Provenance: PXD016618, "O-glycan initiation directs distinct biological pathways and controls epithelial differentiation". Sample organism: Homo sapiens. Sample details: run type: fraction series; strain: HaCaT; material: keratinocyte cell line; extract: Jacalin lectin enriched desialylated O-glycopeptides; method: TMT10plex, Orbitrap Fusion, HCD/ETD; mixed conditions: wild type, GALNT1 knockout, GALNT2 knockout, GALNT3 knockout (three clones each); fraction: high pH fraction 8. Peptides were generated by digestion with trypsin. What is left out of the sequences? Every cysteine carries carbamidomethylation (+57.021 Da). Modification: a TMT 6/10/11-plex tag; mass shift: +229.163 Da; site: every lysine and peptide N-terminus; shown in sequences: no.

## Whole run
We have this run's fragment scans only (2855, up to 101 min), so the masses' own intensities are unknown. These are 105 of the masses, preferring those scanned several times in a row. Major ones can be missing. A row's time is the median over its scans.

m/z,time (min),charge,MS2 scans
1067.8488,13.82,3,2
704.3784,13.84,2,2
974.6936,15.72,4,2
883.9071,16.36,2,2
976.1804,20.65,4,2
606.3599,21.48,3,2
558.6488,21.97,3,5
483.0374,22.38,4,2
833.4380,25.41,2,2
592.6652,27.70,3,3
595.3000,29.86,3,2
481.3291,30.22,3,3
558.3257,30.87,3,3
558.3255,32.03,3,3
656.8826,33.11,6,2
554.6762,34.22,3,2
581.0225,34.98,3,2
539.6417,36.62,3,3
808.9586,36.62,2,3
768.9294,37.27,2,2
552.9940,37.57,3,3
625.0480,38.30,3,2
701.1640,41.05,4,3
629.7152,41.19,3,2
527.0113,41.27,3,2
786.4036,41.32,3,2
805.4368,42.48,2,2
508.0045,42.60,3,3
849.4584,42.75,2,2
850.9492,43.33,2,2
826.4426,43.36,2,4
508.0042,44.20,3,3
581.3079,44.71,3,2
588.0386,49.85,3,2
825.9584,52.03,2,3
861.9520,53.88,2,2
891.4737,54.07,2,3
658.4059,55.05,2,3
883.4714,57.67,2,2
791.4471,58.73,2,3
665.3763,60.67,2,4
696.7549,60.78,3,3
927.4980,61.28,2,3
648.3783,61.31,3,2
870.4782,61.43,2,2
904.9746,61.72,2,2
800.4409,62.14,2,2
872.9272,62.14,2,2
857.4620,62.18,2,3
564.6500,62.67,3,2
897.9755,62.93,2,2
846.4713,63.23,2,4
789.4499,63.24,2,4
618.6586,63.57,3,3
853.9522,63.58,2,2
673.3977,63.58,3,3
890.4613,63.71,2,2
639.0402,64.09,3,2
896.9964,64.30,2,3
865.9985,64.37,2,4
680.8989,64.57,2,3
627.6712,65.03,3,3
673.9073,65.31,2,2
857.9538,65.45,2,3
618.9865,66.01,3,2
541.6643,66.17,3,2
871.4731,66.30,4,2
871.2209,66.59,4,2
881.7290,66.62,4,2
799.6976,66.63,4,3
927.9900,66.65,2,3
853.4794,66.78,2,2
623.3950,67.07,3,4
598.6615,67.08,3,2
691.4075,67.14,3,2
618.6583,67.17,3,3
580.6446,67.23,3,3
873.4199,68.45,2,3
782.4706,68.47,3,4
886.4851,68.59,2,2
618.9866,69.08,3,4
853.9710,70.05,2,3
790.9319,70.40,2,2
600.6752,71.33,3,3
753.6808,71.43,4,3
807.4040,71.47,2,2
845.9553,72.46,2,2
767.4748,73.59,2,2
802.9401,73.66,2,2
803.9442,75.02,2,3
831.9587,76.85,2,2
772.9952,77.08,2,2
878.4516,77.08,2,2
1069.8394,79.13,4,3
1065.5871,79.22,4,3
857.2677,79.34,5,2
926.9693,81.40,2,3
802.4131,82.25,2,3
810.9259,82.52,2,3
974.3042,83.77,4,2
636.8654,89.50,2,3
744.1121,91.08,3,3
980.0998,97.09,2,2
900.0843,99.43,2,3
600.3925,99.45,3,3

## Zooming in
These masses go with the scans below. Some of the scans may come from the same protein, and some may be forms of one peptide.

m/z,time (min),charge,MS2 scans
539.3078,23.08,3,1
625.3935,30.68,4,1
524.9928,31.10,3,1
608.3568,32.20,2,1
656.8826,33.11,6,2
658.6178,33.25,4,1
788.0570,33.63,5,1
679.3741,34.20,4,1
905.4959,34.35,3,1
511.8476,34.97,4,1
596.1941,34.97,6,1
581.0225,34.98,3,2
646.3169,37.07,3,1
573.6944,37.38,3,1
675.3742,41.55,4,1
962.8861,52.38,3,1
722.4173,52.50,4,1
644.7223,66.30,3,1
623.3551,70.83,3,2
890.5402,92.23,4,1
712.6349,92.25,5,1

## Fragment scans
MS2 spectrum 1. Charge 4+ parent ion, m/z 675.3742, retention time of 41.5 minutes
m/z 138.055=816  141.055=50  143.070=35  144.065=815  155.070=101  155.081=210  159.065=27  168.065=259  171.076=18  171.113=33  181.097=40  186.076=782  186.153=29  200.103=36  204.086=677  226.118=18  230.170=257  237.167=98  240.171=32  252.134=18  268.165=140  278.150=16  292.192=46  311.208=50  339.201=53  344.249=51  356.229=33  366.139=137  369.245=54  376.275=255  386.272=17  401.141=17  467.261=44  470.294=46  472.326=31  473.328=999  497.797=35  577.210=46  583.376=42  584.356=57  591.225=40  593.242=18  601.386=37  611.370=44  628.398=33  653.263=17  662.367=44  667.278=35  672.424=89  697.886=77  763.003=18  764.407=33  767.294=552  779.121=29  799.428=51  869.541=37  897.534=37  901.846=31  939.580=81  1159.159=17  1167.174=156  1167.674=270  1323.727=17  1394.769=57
What it could be:
1. RLEPTAPPTMAPGLAQPK plus O-linked sugar of composition HexNAc1Hex1 (+365.132 Da), site not determined, 0.90
From: UL16-binding protein 3 (ULBP3, Q9BZM4)
Identified fragments: oxonium HexNAc fragment = 138.055, oxonium HexNAc fragment = 144.065, int PG = 155.081, oxonium HexNAc-2H2O = 168.065, int GL = 171.113, oxonium HexNAc-H2O = 186.076, int AQ = 200.103, oxonium HexNAc = 204.086, int QP = 226.118, tag ion = 230.170, y2^2 = 237.167, int PGL = 268.165, int APGL = 339.201, oxonium HexHexNAc = 366.139, y1 = 376.275, b1 = 386.272, int PGLAQ = 467.261, y7^2 = 470.294, y2 = 473.328, b7^2 = 497.797, y3-H2O = 583.376, y3-NH3 = 584.356, y3 = 601.386, b3-NH3 = 611.370, b3 = 628.398, b10^2 = 662.367, y4 = 672.424, b11^2 = 697.886, a6 = 869.541, b6 = 897.534, y7 = 939.580, Y0^2 = 1167.174, Y0^2+i = 1167.674, b10 = 1323.727, b11 = 1394.769

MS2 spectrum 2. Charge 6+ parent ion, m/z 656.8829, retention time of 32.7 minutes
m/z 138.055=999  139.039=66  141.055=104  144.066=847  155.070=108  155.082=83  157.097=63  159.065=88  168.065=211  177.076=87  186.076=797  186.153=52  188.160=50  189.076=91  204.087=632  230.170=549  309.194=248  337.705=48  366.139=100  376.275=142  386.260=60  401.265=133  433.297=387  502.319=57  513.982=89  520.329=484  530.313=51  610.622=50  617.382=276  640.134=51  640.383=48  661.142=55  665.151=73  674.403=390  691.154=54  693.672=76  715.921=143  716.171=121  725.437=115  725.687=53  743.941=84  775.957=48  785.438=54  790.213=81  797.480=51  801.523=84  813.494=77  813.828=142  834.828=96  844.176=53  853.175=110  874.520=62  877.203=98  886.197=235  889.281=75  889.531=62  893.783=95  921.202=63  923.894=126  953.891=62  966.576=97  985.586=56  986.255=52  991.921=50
What it could be: unassigned

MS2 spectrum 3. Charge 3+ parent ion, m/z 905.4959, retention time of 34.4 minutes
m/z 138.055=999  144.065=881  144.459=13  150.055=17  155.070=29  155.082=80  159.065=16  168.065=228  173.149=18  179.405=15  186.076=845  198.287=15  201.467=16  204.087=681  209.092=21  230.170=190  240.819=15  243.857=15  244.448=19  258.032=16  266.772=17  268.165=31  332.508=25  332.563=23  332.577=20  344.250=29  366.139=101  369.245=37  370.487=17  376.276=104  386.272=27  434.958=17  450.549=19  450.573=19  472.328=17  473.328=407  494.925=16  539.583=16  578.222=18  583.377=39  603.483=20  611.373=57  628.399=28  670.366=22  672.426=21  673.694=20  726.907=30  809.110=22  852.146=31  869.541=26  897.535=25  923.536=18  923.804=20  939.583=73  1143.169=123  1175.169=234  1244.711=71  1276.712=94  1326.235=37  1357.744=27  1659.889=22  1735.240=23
What it could be:
1. RLEPTAPPTM(+15.99)APGLAQPK with O-linked sugar of composition HexNAc1Hex1 (+365.132 Da) (unlocalised), 0.90
From: UL16-binding protein 3 (ULBP3, Q9BZM4)
Identified fragments: oxonium HexNAc fragment = 138.055, oxonium HexNAc fragment = 144.065, int PG = 155.082, oxonium HexNAc-2H2O = 168.065, oxonium HexNAc-H2O = 186.076, oxonium HexNAc = 204.087, tag ion = 230.170, int PGL = 268.165, oxonium HexHexNAc = 366.139, y1 = 376.276, b1 = 386.272, y2 = 473.328, y3-H2O = 583.377, b3-NH3 = 611.373, b3 = 628.399, b10^2 = 670.366, y4 = 672.426, y12^2 = 726.907, a6 = 869.541, b6 = 897.535, y7 = 939.583, Y0^2 = 1175.169, Y1^2 = 1276.712, parent^2 = 1357.744

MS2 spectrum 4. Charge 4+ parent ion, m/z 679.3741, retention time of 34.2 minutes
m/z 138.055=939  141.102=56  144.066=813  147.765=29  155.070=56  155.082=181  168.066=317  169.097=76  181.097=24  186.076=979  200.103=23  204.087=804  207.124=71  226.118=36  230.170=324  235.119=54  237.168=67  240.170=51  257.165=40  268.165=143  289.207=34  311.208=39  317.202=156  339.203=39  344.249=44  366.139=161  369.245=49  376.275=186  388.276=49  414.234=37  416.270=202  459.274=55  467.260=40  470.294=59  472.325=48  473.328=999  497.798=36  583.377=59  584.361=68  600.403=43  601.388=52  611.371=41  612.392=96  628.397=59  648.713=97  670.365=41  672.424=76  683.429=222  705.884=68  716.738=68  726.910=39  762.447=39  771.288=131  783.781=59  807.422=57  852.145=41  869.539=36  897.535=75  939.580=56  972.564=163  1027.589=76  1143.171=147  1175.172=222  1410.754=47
What it could be:
1. RLEPTAPPTM(+15.99)APGLAQPK plus O-linked sugar of composition HexNAc1Hex1 (+365.132 Da), site not determined, 0.90
From: UL16-binding protein 3 (ULBP3, Q9BZM4)
Identified fragments: oxonium HexNAc fragment = 138.055, int AP-CO = 141.102, oxonium HexNAc fragment = 144.066, int PG = 155.082, oxonium HexNAc-2H2O = 168.066, int AP = 169.097, oxonium HexNAc-H2O = 186.076, int AQ = 200.103, oxonium HexNAc = 204.087, int QP = 226.118, tag ion = 230.170, y2^2 = 237.168, int PGL = 268.165, int APGL = 339.203, oxonium HexHexNAc = 366.139, y1 = 376.275, int PGLAQ = 467.260, y7^2 = 470.294, y2 = 473.328, b7^2 = 497.798, y3-H2O = 583.377, y3-NH3 = 584.361, a3 = 600.403, y3 = 601.388, b3-NH3 = 611.371, b3 = 628.397, b10^2 = 670.365, y4 = 672.424, b11^2 = 705.884, y12^2 = 726.910, Y0^3 = 783.781, a6 = 869.539, b6 = 897.535, y7 = 939.580, Y0^2 = 1175.172, b11 = 1410.754

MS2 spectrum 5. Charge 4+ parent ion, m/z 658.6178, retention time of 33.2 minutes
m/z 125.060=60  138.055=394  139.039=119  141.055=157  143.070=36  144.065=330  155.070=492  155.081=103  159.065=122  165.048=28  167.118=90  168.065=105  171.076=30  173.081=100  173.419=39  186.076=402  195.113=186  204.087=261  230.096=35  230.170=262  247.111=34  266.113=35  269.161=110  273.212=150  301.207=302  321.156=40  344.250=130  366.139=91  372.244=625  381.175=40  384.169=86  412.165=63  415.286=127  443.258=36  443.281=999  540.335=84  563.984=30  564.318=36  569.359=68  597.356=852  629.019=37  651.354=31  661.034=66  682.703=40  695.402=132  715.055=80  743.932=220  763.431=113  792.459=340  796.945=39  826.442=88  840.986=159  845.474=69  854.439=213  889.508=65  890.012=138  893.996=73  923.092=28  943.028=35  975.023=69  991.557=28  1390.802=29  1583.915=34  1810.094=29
What it could be:
1. AAAPGPCPPPPPPPRPSKPTPS, 0.99
From: Transmembrane glycoprotein NMB (GPNMB, Q14956)
Identified fragments: int PG = 155.081, int PP-CO = 167.118, int PP = 195.113, tag ion = 230.170, a1 = 273.212, b1 = 301.207, a2 = 344.250, b2 = 372.244, int PGPC = 412.165, a3 = 415.286, b3 = 443.281, b4 = 540.335, a5 = 569.359, b5 = 597.356, y11^2 = 695.402, y12^2 = 743.932, y13^2 = 792.459, a7 = 826.442, y14^2 = 840.986, b7 = 854.439, y15^2 = 889.508, y13 = 1583.915

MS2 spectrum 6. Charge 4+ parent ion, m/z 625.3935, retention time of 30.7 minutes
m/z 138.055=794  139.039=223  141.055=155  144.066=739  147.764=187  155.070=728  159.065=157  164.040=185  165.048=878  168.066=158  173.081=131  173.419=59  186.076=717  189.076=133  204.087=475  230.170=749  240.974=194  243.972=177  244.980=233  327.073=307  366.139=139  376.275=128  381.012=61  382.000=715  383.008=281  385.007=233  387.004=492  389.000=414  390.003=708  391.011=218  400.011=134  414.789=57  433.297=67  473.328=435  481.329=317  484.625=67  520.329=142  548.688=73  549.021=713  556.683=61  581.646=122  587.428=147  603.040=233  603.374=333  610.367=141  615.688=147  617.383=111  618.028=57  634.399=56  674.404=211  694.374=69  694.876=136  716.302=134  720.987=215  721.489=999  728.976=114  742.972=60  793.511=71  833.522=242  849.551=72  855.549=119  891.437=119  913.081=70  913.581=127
What it could be:
1. SKPKSTPAVIQGPSGK, 0.90
From: Protein GPR108 (GPR108, Q9NPR9)
Identified fragments: tag ion = 230.170, y1 = 376.275, y2 = 433.297, y3 = 520.329, y4 = 617.383, y5 = 674.404, b8^2 = 742.972, parent^3 = 833.522, b11^2 = 913.081, b11^2+i = 913.581

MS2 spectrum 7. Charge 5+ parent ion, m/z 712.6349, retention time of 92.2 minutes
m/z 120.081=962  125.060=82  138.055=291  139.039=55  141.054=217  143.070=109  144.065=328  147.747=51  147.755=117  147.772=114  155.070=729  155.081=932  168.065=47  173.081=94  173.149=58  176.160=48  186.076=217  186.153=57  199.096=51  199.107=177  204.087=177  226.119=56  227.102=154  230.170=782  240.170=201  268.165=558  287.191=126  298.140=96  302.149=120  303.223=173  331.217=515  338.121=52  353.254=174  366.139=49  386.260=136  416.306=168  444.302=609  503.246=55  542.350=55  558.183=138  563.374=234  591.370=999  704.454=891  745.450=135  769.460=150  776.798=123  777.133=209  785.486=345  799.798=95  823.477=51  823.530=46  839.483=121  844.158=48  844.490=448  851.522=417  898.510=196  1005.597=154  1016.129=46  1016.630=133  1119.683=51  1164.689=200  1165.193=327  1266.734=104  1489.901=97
What it could be:
1. TLFIFPGLLPEAPSKPGLPKPQATVPR, 0.90
From: Protein GPR108 (GPR108, Q9NPR9)
Identified fragments: imm F = 120.081, tag ion = 230.170, int PGL = 268.165, int PEA = 298.140, int FPG = 302.149, a1 = 303.223, b1 = 331.217, a2 = 416.306, b2 = 444.302, int PSK = 542.350, a3 = 563.374, b3 = 591.370, b4 = 704.454, y12^2 = 745.450, y18^3 = 776.798, y18^3+i = 777.133, a5 = 823.530, int PEAPSK = 839.483, b5 = 851.522, b7 = 1005.597, y15^2 = 1016.129, y18^2 = 1164.689, y18^2+i = 1165.193, y12 = 1489.901

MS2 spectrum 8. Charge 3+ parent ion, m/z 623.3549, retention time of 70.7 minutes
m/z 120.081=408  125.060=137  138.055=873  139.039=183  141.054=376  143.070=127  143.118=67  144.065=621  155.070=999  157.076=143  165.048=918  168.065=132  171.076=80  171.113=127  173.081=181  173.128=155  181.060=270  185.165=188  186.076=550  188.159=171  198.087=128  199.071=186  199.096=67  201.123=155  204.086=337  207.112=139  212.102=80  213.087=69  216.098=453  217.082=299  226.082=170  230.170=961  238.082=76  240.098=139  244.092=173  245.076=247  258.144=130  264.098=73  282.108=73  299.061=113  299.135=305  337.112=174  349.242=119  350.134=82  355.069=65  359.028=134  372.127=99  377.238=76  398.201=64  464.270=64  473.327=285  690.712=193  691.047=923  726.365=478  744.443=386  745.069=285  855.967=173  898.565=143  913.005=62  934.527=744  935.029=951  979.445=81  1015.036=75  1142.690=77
What it could be:
1. FSFDIMPTARPK, 0.55
From: Reticulon-4 receptor-like 1 (RTN4RL1, Q86UN2), if the peptide is right
Identified fragments: imm F = 120.081, tag ion = 230.170, a1 = 349.242, b1 = 377.238, b2 = 464.270, y2 = 473.327, b4 = 726.365, y6 = 898.565, parent^2 = 934.527, parent^2+i = 935.029, y8 = 1142.690

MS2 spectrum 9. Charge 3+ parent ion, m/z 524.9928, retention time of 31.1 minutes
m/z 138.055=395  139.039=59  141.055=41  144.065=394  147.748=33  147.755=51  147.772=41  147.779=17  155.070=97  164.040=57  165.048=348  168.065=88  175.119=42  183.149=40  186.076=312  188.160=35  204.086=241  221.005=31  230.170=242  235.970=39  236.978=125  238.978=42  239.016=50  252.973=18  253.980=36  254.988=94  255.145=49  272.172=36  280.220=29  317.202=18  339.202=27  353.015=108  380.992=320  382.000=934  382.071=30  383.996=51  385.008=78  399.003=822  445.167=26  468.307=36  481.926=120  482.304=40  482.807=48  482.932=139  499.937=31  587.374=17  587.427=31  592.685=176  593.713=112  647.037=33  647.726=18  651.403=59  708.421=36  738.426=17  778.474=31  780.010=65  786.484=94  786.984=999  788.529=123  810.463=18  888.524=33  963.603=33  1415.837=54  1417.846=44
What it could be:
1. KFTQPLQPR, 0.85
From: Discoidin, CUB and LCCL domain-containing protein 2 (DCBLD2, Q96PD2)
Identified fragments: y1 = 175.119, tag ion = 230.170, y2-NH3 = 255.145, y2 = 272.172, b4^2 = 482.304, b4^2+i = 482.807, b6^2 = 587.374, b1 = 587.427, b7^2 = 651.403, y6 = 738.426, parent^2 = 786.984, b4 = 963.603

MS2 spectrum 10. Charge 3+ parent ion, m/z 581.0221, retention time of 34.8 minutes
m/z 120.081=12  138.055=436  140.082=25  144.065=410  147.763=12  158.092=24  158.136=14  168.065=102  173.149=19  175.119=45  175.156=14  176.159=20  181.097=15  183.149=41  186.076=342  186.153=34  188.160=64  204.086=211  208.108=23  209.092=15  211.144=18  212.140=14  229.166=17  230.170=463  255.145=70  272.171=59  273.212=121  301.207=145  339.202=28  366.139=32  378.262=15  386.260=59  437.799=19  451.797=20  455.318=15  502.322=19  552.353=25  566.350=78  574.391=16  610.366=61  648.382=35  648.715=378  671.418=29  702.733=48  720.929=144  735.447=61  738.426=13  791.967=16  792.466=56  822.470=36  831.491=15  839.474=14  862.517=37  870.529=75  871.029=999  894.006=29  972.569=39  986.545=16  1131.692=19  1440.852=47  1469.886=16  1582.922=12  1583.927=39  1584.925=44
Compared with scan 9, the neutral mass is about 168.09 Da heavier. Recurring here: that scan's y1, y2 and y6. Shifted by that mass, divided by the ion's charge: scan 9's b4 to 1131.692 (b6 here), b4^2 to 566.350 (b6^2 here), b6^2 to 671.418 (b8^2 here), b7^2 to 735.447 (b9^2 here).
What it could be:
1. APKFTQPLQPR, 0.95
From: Discoidin, CUB and LCCL domain-containing protein 2 (DCBLD2, Q96PD2)
Identified fragments: imm F = 120.081, y1-NH3 = 158.092, y1 = 175.119, tag ion = 230.170, y2-NH3 = 255.145, y2 = 272.171, a1 = 273.212, b1 = 301.207, b3^2 = 378.262, b4^2 = 451.797, b5^2 = 502.322, b6^2 = 566.350, y5 = 610.366, b8^2 = 671.418, y10^2 = 720.929, b9^2 = 735.447, y6 = 738.426, y7 = 839.474, parent^2 = 871.029, y8 = 986.545, b6 = 1131.692, y10 = 1440.852, b9 = 1469.886

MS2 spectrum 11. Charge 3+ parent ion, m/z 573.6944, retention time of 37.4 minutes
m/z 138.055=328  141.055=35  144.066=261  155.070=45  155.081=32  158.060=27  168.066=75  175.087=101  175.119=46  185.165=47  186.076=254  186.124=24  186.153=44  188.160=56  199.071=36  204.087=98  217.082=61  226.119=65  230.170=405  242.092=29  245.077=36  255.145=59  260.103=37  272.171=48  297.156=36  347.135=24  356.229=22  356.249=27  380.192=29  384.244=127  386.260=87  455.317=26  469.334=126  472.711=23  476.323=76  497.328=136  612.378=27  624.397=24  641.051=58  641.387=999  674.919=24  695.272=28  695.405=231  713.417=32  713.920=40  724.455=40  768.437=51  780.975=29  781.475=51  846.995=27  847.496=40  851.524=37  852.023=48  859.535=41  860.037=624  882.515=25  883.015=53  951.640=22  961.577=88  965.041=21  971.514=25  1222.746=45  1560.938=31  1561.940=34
What it could be:
1. PGLPKPQATVPR, 0.99
From: Protein GPR108 (GPR108, Q9NPR9)
Identified fragments: y1 = 175.119, y3^2 = 186.124, tag ion = 230.170, y2-NH3 = 255.145, y2 = 272.171, a2 = 356.249, b2 = 384.244, a3 = 469.334, b5^2 = 476.323, b3 = 497.328, b8^2 = 624.397, b9^2 = 674.919, b10^2 = 724.455, y7 = 768.437, parent^2 = 860.037, b5 = 951.640, y9 = 1222.746

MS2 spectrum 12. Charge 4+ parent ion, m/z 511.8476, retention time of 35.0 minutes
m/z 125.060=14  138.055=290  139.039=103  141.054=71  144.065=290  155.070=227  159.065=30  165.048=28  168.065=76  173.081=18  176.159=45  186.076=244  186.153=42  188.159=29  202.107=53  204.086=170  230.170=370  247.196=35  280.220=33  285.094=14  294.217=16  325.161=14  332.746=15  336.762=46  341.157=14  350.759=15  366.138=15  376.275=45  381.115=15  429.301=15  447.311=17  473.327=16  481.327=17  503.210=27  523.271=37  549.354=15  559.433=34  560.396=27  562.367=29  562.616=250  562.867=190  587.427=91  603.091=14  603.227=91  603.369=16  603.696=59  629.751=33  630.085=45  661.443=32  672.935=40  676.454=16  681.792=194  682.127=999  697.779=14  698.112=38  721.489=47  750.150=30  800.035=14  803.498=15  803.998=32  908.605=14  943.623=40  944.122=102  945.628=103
What it could be:
1. KLPTKQTIAK, 0.90
From: Heparan sulfate 2-O-sulfotransferase 1 (HS2ST1, Q7LGA3)
Identified fragments: tag ion = 230.170, b1^2 = 294.217, b2^2 = 350.759, y1 = 376.275, y2-H2O = 429.301, y2 = 447.311, a1 = 559.433, y3 = 560.396, b1 = 587.427, y4 = 661.443, y8^2 = 672.935, parent^3 = 682.127

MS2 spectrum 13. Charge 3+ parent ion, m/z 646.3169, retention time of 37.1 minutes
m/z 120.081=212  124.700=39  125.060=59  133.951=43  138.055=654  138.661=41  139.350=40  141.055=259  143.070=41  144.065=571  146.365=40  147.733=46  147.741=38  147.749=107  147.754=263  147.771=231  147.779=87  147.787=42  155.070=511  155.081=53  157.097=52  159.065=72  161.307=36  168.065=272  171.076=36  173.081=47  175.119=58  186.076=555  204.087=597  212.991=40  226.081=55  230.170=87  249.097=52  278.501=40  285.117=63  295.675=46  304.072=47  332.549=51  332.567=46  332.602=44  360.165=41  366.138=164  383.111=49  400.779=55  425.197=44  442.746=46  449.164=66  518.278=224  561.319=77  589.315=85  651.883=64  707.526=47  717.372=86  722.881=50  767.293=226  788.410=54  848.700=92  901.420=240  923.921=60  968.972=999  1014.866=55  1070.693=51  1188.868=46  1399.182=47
What it could be:
1. GSSGAQATFPQGPSMER, 0.90
From: Kunitz-type protease inhibitor 1 (SPINT1, O43278)
Identified fragments: imm F = 120.081, y1 = 175.119, tag ion = 230.170, b4 = 518.278, a5 = 561.319, b5 = 589.315, b6 = 717.372, b7 = 788.410, y8 = 901.420, parent^2 = 968.972

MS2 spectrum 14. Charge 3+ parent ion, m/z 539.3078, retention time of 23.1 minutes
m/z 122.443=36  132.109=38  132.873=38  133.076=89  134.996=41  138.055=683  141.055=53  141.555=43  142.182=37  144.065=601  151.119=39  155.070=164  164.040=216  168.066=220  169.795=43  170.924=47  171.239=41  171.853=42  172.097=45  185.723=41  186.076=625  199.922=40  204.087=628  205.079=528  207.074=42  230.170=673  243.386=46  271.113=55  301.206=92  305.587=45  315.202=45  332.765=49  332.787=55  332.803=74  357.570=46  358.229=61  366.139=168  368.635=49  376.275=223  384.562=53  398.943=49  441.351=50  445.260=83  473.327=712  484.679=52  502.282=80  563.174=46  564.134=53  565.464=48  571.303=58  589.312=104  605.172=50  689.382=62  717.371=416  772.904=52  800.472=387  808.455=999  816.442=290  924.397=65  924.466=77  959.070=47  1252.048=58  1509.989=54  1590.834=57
What it could be:
1. AGSGSQVPTEPK, 0.99
From: Syndecan-4 (SDC4, P31431)
Identified fragments: tag ion = 230.170, b1 = 301.206, b2 = 358.229, y1 = 376.275, b3 = 445.260, y2 = 473.327, b4 = 502.282, b5-H2O = 571.303, b5 = 589.312, a6 = 689.382, b6 = 717.371, y5 = 800.472, parent^2 = 808.455, b7 = 816.442

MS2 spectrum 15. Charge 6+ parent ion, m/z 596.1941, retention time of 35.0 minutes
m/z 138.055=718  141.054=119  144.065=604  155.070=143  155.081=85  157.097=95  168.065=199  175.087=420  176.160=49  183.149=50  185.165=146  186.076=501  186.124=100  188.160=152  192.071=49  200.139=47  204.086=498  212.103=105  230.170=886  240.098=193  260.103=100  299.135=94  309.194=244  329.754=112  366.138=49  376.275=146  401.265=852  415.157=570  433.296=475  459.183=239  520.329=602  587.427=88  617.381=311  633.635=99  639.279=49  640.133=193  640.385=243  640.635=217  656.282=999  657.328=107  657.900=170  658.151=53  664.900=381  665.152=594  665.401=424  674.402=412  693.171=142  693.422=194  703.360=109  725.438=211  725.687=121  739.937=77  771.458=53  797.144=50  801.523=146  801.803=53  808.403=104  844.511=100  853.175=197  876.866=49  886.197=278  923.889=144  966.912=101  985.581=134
What it could be:
1. KVDGGGTSAASKPKSTPAVIQGPSGK isolated at M+1, 0.90
From: Protein GPR108 (GPR108, Q9NPR9)
Identified fragments: tag ion = 230.170, int GPSG = 299.135, y4^2 = 309.194, y1 = 376.275, b3^2 = 401.265, y2 = 433.296, y3 = 520.329, b1 = 587.427, y4 = 617.381, y5 = 674.402, b16^3 = 797.144, b3 = 801.523, b18^3 = 853.175, b19^3 = 886.197, b20^3 = 923.889, b22^3 = 985.581

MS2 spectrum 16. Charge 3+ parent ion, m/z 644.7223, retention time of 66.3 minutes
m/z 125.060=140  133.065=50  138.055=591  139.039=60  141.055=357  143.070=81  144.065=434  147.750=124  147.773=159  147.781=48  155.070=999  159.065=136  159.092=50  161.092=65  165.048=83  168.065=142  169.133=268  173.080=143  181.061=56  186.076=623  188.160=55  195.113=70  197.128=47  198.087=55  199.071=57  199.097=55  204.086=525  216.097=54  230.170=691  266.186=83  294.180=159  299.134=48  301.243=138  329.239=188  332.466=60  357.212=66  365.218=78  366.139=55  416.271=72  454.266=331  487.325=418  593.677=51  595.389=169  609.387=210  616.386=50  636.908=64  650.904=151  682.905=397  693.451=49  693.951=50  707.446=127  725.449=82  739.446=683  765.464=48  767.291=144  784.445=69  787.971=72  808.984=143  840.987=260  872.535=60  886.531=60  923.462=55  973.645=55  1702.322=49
What it could be:
1. VSKISLVDLAGSER, 0.90
From: Kinesin-like protein KIF1C (KIF1C, O43896) (or a close relative)
Identified fragments: y4-NH3^2 = 216.097, tag ion = 230.170, a1 = 301.243, b1 = 329.239, b2 = 416.271, b5^2 = 487.325, b9^2 = 707.446, b5 = 973.645

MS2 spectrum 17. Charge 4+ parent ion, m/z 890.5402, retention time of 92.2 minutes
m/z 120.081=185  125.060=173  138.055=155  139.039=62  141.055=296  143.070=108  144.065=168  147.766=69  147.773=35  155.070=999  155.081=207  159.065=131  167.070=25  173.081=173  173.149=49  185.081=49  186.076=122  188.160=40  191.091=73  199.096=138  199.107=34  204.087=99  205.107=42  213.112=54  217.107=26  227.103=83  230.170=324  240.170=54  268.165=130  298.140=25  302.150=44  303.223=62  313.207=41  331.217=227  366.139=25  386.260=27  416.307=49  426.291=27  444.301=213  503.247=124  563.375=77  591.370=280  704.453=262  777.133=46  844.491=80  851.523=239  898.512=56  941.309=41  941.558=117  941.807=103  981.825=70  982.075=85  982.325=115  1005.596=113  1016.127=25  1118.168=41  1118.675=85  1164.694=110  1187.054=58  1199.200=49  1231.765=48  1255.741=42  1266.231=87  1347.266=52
The same neutral mass as scan 7, at another charge and at about the same time. The peaks in common include that scan's b1, b2, b3, b4, b5, b7, y15^2 and y18^2.
What it could be:
1. TLFIFPGLLPEAPSKPGLPKPQATVPR, 0.90
From: Protein GPR108 (GPR108, Q9NPR9)
Identified fragments: imm F = 120.081, tag ion = 230.170, int PGL = 268.165, int PEA = 298.140, int FPG = 302.150, a1 = 303.223, b1 = 331.217, a2 = 416.307, b2-H2O = 426.291, b2 = 444.301, a3 = 563.375, b3 = 591.370, b4 = 704.453, b5 = 851.523, b7 = 1005.596, y15^2 = 1016.127, b8 = 1118.675, y18^2 = 1164.694, parent^3 = 1187.054, b9 = 1231.765

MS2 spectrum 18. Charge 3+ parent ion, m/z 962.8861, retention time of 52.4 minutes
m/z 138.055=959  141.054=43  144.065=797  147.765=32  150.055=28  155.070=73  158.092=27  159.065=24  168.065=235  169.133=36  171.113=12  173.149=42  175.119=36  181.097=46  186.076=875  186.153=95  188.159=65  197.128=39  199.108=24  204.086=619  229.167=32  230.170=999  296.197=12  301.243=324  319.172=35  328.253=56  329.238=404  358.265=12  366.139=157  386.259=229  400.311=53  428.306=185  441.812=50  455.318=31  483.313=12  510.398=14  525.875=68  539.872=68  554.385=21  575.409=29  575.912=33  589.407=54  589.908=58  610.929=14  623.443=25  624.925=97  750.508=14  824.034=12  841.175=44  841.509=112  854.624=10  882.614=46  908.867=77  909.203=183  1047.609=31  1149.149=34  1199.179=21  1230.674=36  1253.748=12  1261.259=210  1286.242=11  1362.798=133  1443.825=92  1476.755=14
What it could be:
1. VVPKPVVAPTLSVVQTEGSR and O-linked sugar of composition HexNAc1Hex1 (+365.132 Da), position not fixed by the fragments, 0.90
From: Semaphorin-4D (SEMA4D, Q92854)
Identified fragments: oxonium HexNAc fragment = 138.055, oxonium HexNAc fragment = 144.065, y1-NH3 = 158.092, oxonium HexNAc-2H2O = 168.065, int VP-CO = 169.133, int VA = 171.113, y1 = 175.119, int PT-H2O = 181.097, oxonium HexNAc-H2O = 186.076, int VP = 197.128, int PT = 199.108, oxonium HexNAc = 204.086, tag ion = 230.170, int PVV = 296.197, a1 = 301.243, y3 = 319.172, b1 = 329.238, oxonium HexHexNAc = 366.139, a2 = 400.311, b2 = 428.306, b4^2 = 441.812, int PK = 455.318, b6^2 = 539.872, int VPK = 554.385, b7^2 = 589.407, b7^2+i = 589.908, b8^2 = 624.925, int PKPVV = 750.508, b12^2 = 824.034, Y0^3 = 841.175, Y0^3+i = 841.509, a4 = 854.624, b4 = 882.614, Y1^3 = 908.867, Y1^3+i = 909.203, y18^2 = 1047.609, Y0^2 = 1261.259, Y1^2 = 1362.798, parent^2 = 1443.825

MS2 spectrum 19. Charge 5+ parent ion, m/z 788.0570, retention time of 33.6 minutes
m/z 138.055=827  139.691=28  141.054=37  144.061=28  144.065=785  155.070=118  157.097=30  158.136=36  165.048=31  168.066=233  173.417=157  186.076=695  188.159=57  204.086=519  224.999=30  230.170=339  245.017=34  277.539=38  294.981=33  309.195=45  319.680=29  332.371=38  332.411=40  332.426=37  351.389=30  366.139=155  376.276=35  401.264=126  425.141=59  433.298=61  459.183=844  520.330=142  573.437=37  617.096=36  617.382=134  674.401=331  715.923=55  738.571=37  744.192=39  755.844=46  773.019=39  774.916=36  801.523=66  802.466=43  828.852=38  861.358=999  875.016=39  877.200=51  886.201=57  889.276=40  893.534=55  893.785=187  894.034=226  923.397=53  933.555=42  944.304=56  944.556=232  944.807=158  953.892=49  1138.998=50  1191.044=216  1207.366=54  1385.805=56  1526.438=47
What it could be: no peptide assigned

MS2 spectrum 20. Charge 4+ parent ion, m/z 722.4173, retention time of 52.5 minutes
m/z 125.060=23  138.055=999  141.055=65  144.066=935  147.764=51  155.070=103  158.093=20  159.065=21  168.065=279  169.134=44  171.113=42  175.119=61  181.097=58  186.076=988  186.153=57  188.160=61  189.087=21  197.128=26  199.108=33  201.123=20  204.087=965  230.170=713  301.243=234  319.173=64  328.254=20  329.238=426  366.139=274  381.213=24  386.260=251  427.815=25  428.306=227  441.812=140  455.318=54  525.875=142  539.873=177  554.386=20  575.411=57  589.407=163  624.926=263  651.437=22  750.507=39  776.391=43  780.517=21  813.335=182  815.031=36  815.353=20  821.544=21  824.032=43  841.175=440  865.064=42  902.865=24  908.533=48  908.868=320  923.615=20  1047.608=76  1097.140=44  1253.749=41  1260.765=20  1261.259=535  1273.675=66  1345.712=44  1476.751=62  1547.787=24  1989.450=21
What it could be:
1. VVPKPVVAPTLSVVQTEGSR with O-linked sugar of composition HexNAc1Hex1 (+365.132 Da) (unlocalised), 0.90
From: Semaphorin-4D (SEMA4D, Q92854)
Identified fragments: oxonium HexNAc fragment = 138.055, oxonium HexNAc fragment = 144.066, y1-NH3 = 158.093, oxonium HexNAc-2H2O = 168.065, int VP-CO = 169.134, int VA = 171.113, y1 = 175.119, int PT-H2O = 181.097, oxonium HexNAc-H2O = 186.076, int VP = 197.128, int PT = 199.108, int LS = 201.123, oxonium HexNAc = 204.087, tag ion = 230.170, a1 = 301.243, y3 = 319.173, b1 = 329.238, oxonium HexHexNAc = 366.139, b2 = 428.306, b4^2 = 441.812, int PK = 455.318, b6^2 = 539.873, int VPK = 554.386, b7^2 = 589.407, b8^2 = 624.926, int VPKP = 651.437, int PKPVV = 750.507, y7 = 776.391, b11^2 = 780.517, b12-H2O^2 = 815.031, int PKPVVA = 821.544, b12^2 = 824.032, Y0^3 = 841.175, Y1^3 = 908.868, y18^2 = 1047.608, y19^2 = 1097.140, Y0^2 = 1261.259, y12 = 1273.675

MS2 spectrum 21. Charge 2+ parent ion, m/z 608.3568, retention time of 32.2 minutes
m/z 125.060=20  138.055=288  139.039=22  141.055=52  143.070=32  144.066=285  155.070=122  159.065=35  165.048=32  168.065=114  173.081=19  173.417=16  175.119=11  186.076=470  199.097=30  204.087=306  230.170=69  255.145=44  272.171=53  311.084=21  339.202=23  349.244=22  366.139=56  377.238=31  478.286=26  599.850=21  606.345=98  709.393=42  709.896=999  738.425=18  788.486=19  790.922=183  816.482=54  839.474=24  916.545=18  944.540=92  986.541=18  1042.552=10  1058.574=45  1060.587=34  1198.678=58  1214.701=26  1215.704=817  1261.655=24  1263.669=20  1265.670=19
Compared with scan 9, this peptide measures about 357.26 Da lighter. Recurring here: scan 9's y1, y2 and y6. Moved by the same mass: that scan's b4 to 606.345 (b3 here).
What it could be:
1. FTQPLQPR, 0.90
From: Discoidin, CUB and LCCL domain-containing protein 2 (DCBLD2, Q96PD2)
Identified fragments: y1 = 175.119, tag ion = 230.170, y2-NH3 = 255.145, y2 = 272.171, a1 = 349.244, b1 = 377.238, b2 = 478.286, b3 = 606.345, y6 = 738.425, a5 = 788.486, b5 = 816.482, y7 = 839.474, a6 = 916.545, b6 = 944.540, parent = 1215.704

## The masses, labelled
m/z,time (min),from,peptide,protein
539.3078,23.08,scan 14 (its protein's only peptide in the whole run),AGSGSQVPTEPK,SDC4 (rests on one peptide)
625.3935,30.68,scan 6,SKPKSTPAVIQGPSGK,GPR108
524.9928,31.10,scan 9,KFTQPLQPR,DCBLD2
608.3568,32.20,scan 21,FTQPLQPR,DCBLD2
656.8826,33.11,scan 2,unassigned,-
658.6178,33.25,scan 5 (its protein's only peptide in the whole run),AAAPGPCPPPPPPPRPSKPTPS,GPNMB (rests on one peptide)
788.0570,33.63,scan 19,unassigned,-
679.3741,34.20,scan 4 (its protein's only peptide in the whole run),"RLEPTAPPTM(+15.99)APGLAQPK, carrying O-linked sugar of composition HexNAc1Hex1 (+365.132 Da) at an undetermined site",ULBP3 (rests on one peptide)
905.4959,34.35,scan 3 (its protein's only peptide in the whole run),RLEPTAPPTM(+15.99)APGLAQPK + O-linked sugar of composition HexNAc1Hex1 (+365.132 Da) (site open),ULBP3 (rests on one peptide)
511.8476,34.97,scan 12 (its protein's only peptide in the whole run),KLPTKQTIAK,HS2ST1 (rests on one peptide)
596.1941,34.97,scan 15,KVDGGGTSAASKPKSTPAVIQGPSGK isolated at M+1,GPR108
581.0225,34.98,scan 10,APKFTQPLQPR,DCBLD2
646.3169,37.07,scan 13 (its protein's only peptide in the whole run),GSSGAQATFPQGPSMER,SPINT1 (rests on one peptide)
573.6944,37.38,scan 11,PGLPKPQATVPR,GPR108
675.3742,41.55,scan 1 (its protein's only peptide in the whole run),"RLEPTAPPTMAPGLAQPK plus O-linked sugar of composition HexNAc1Hex1 (+365.132 Da), site not determined",ULBP3 (rests on one peptide)
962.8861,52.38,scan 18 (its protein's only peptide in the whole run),"VVPKPVVAPTLSVVQTEGSR and O-linked sugar of composition HexNAc1Hex1 (+365.132 Da), position not fixed by the fragments",SEMA4D (rests on one peptide)
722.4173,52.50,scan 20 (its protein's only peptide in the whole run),VVPKPVVAPTLSVVQTEGSR + O-linked sugar of composition HexNAc1Hex1 (+365.132 Da) (site open),SEMA4D (rests on one peptide)
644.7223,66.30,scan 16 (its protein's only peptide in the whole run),VSKISLVDLAGSER,KIF1C (or a close relative) (rests on one peptide)
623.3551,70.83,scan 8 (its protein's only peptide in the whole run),FSFDIMPTARPK (uncertain),"RTN4RL1, if the peptide is right (rests on one peptide)"
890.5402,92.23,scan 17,TLFIFPGLLPEAPSKPGLPKPQATVPR,GPR108
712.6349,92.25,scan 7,TLFIFPGLLPEAPSKPGLPKPQATVPR,GPR108

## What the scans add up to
- Scans 6, 7, 11, 15 and 17: 4 peptides of Protein GPR108 (GPR108, Q9NPR9). These scans cover residues 136-188 of its 543 residues.
- Scans 9, 10 and 21: 3 peptides of Discoidin, CUB and LCCL domain-containing protein 2 (DCBLD2, Q96PD2). These scans cover residues 486-496 of its 775 residues.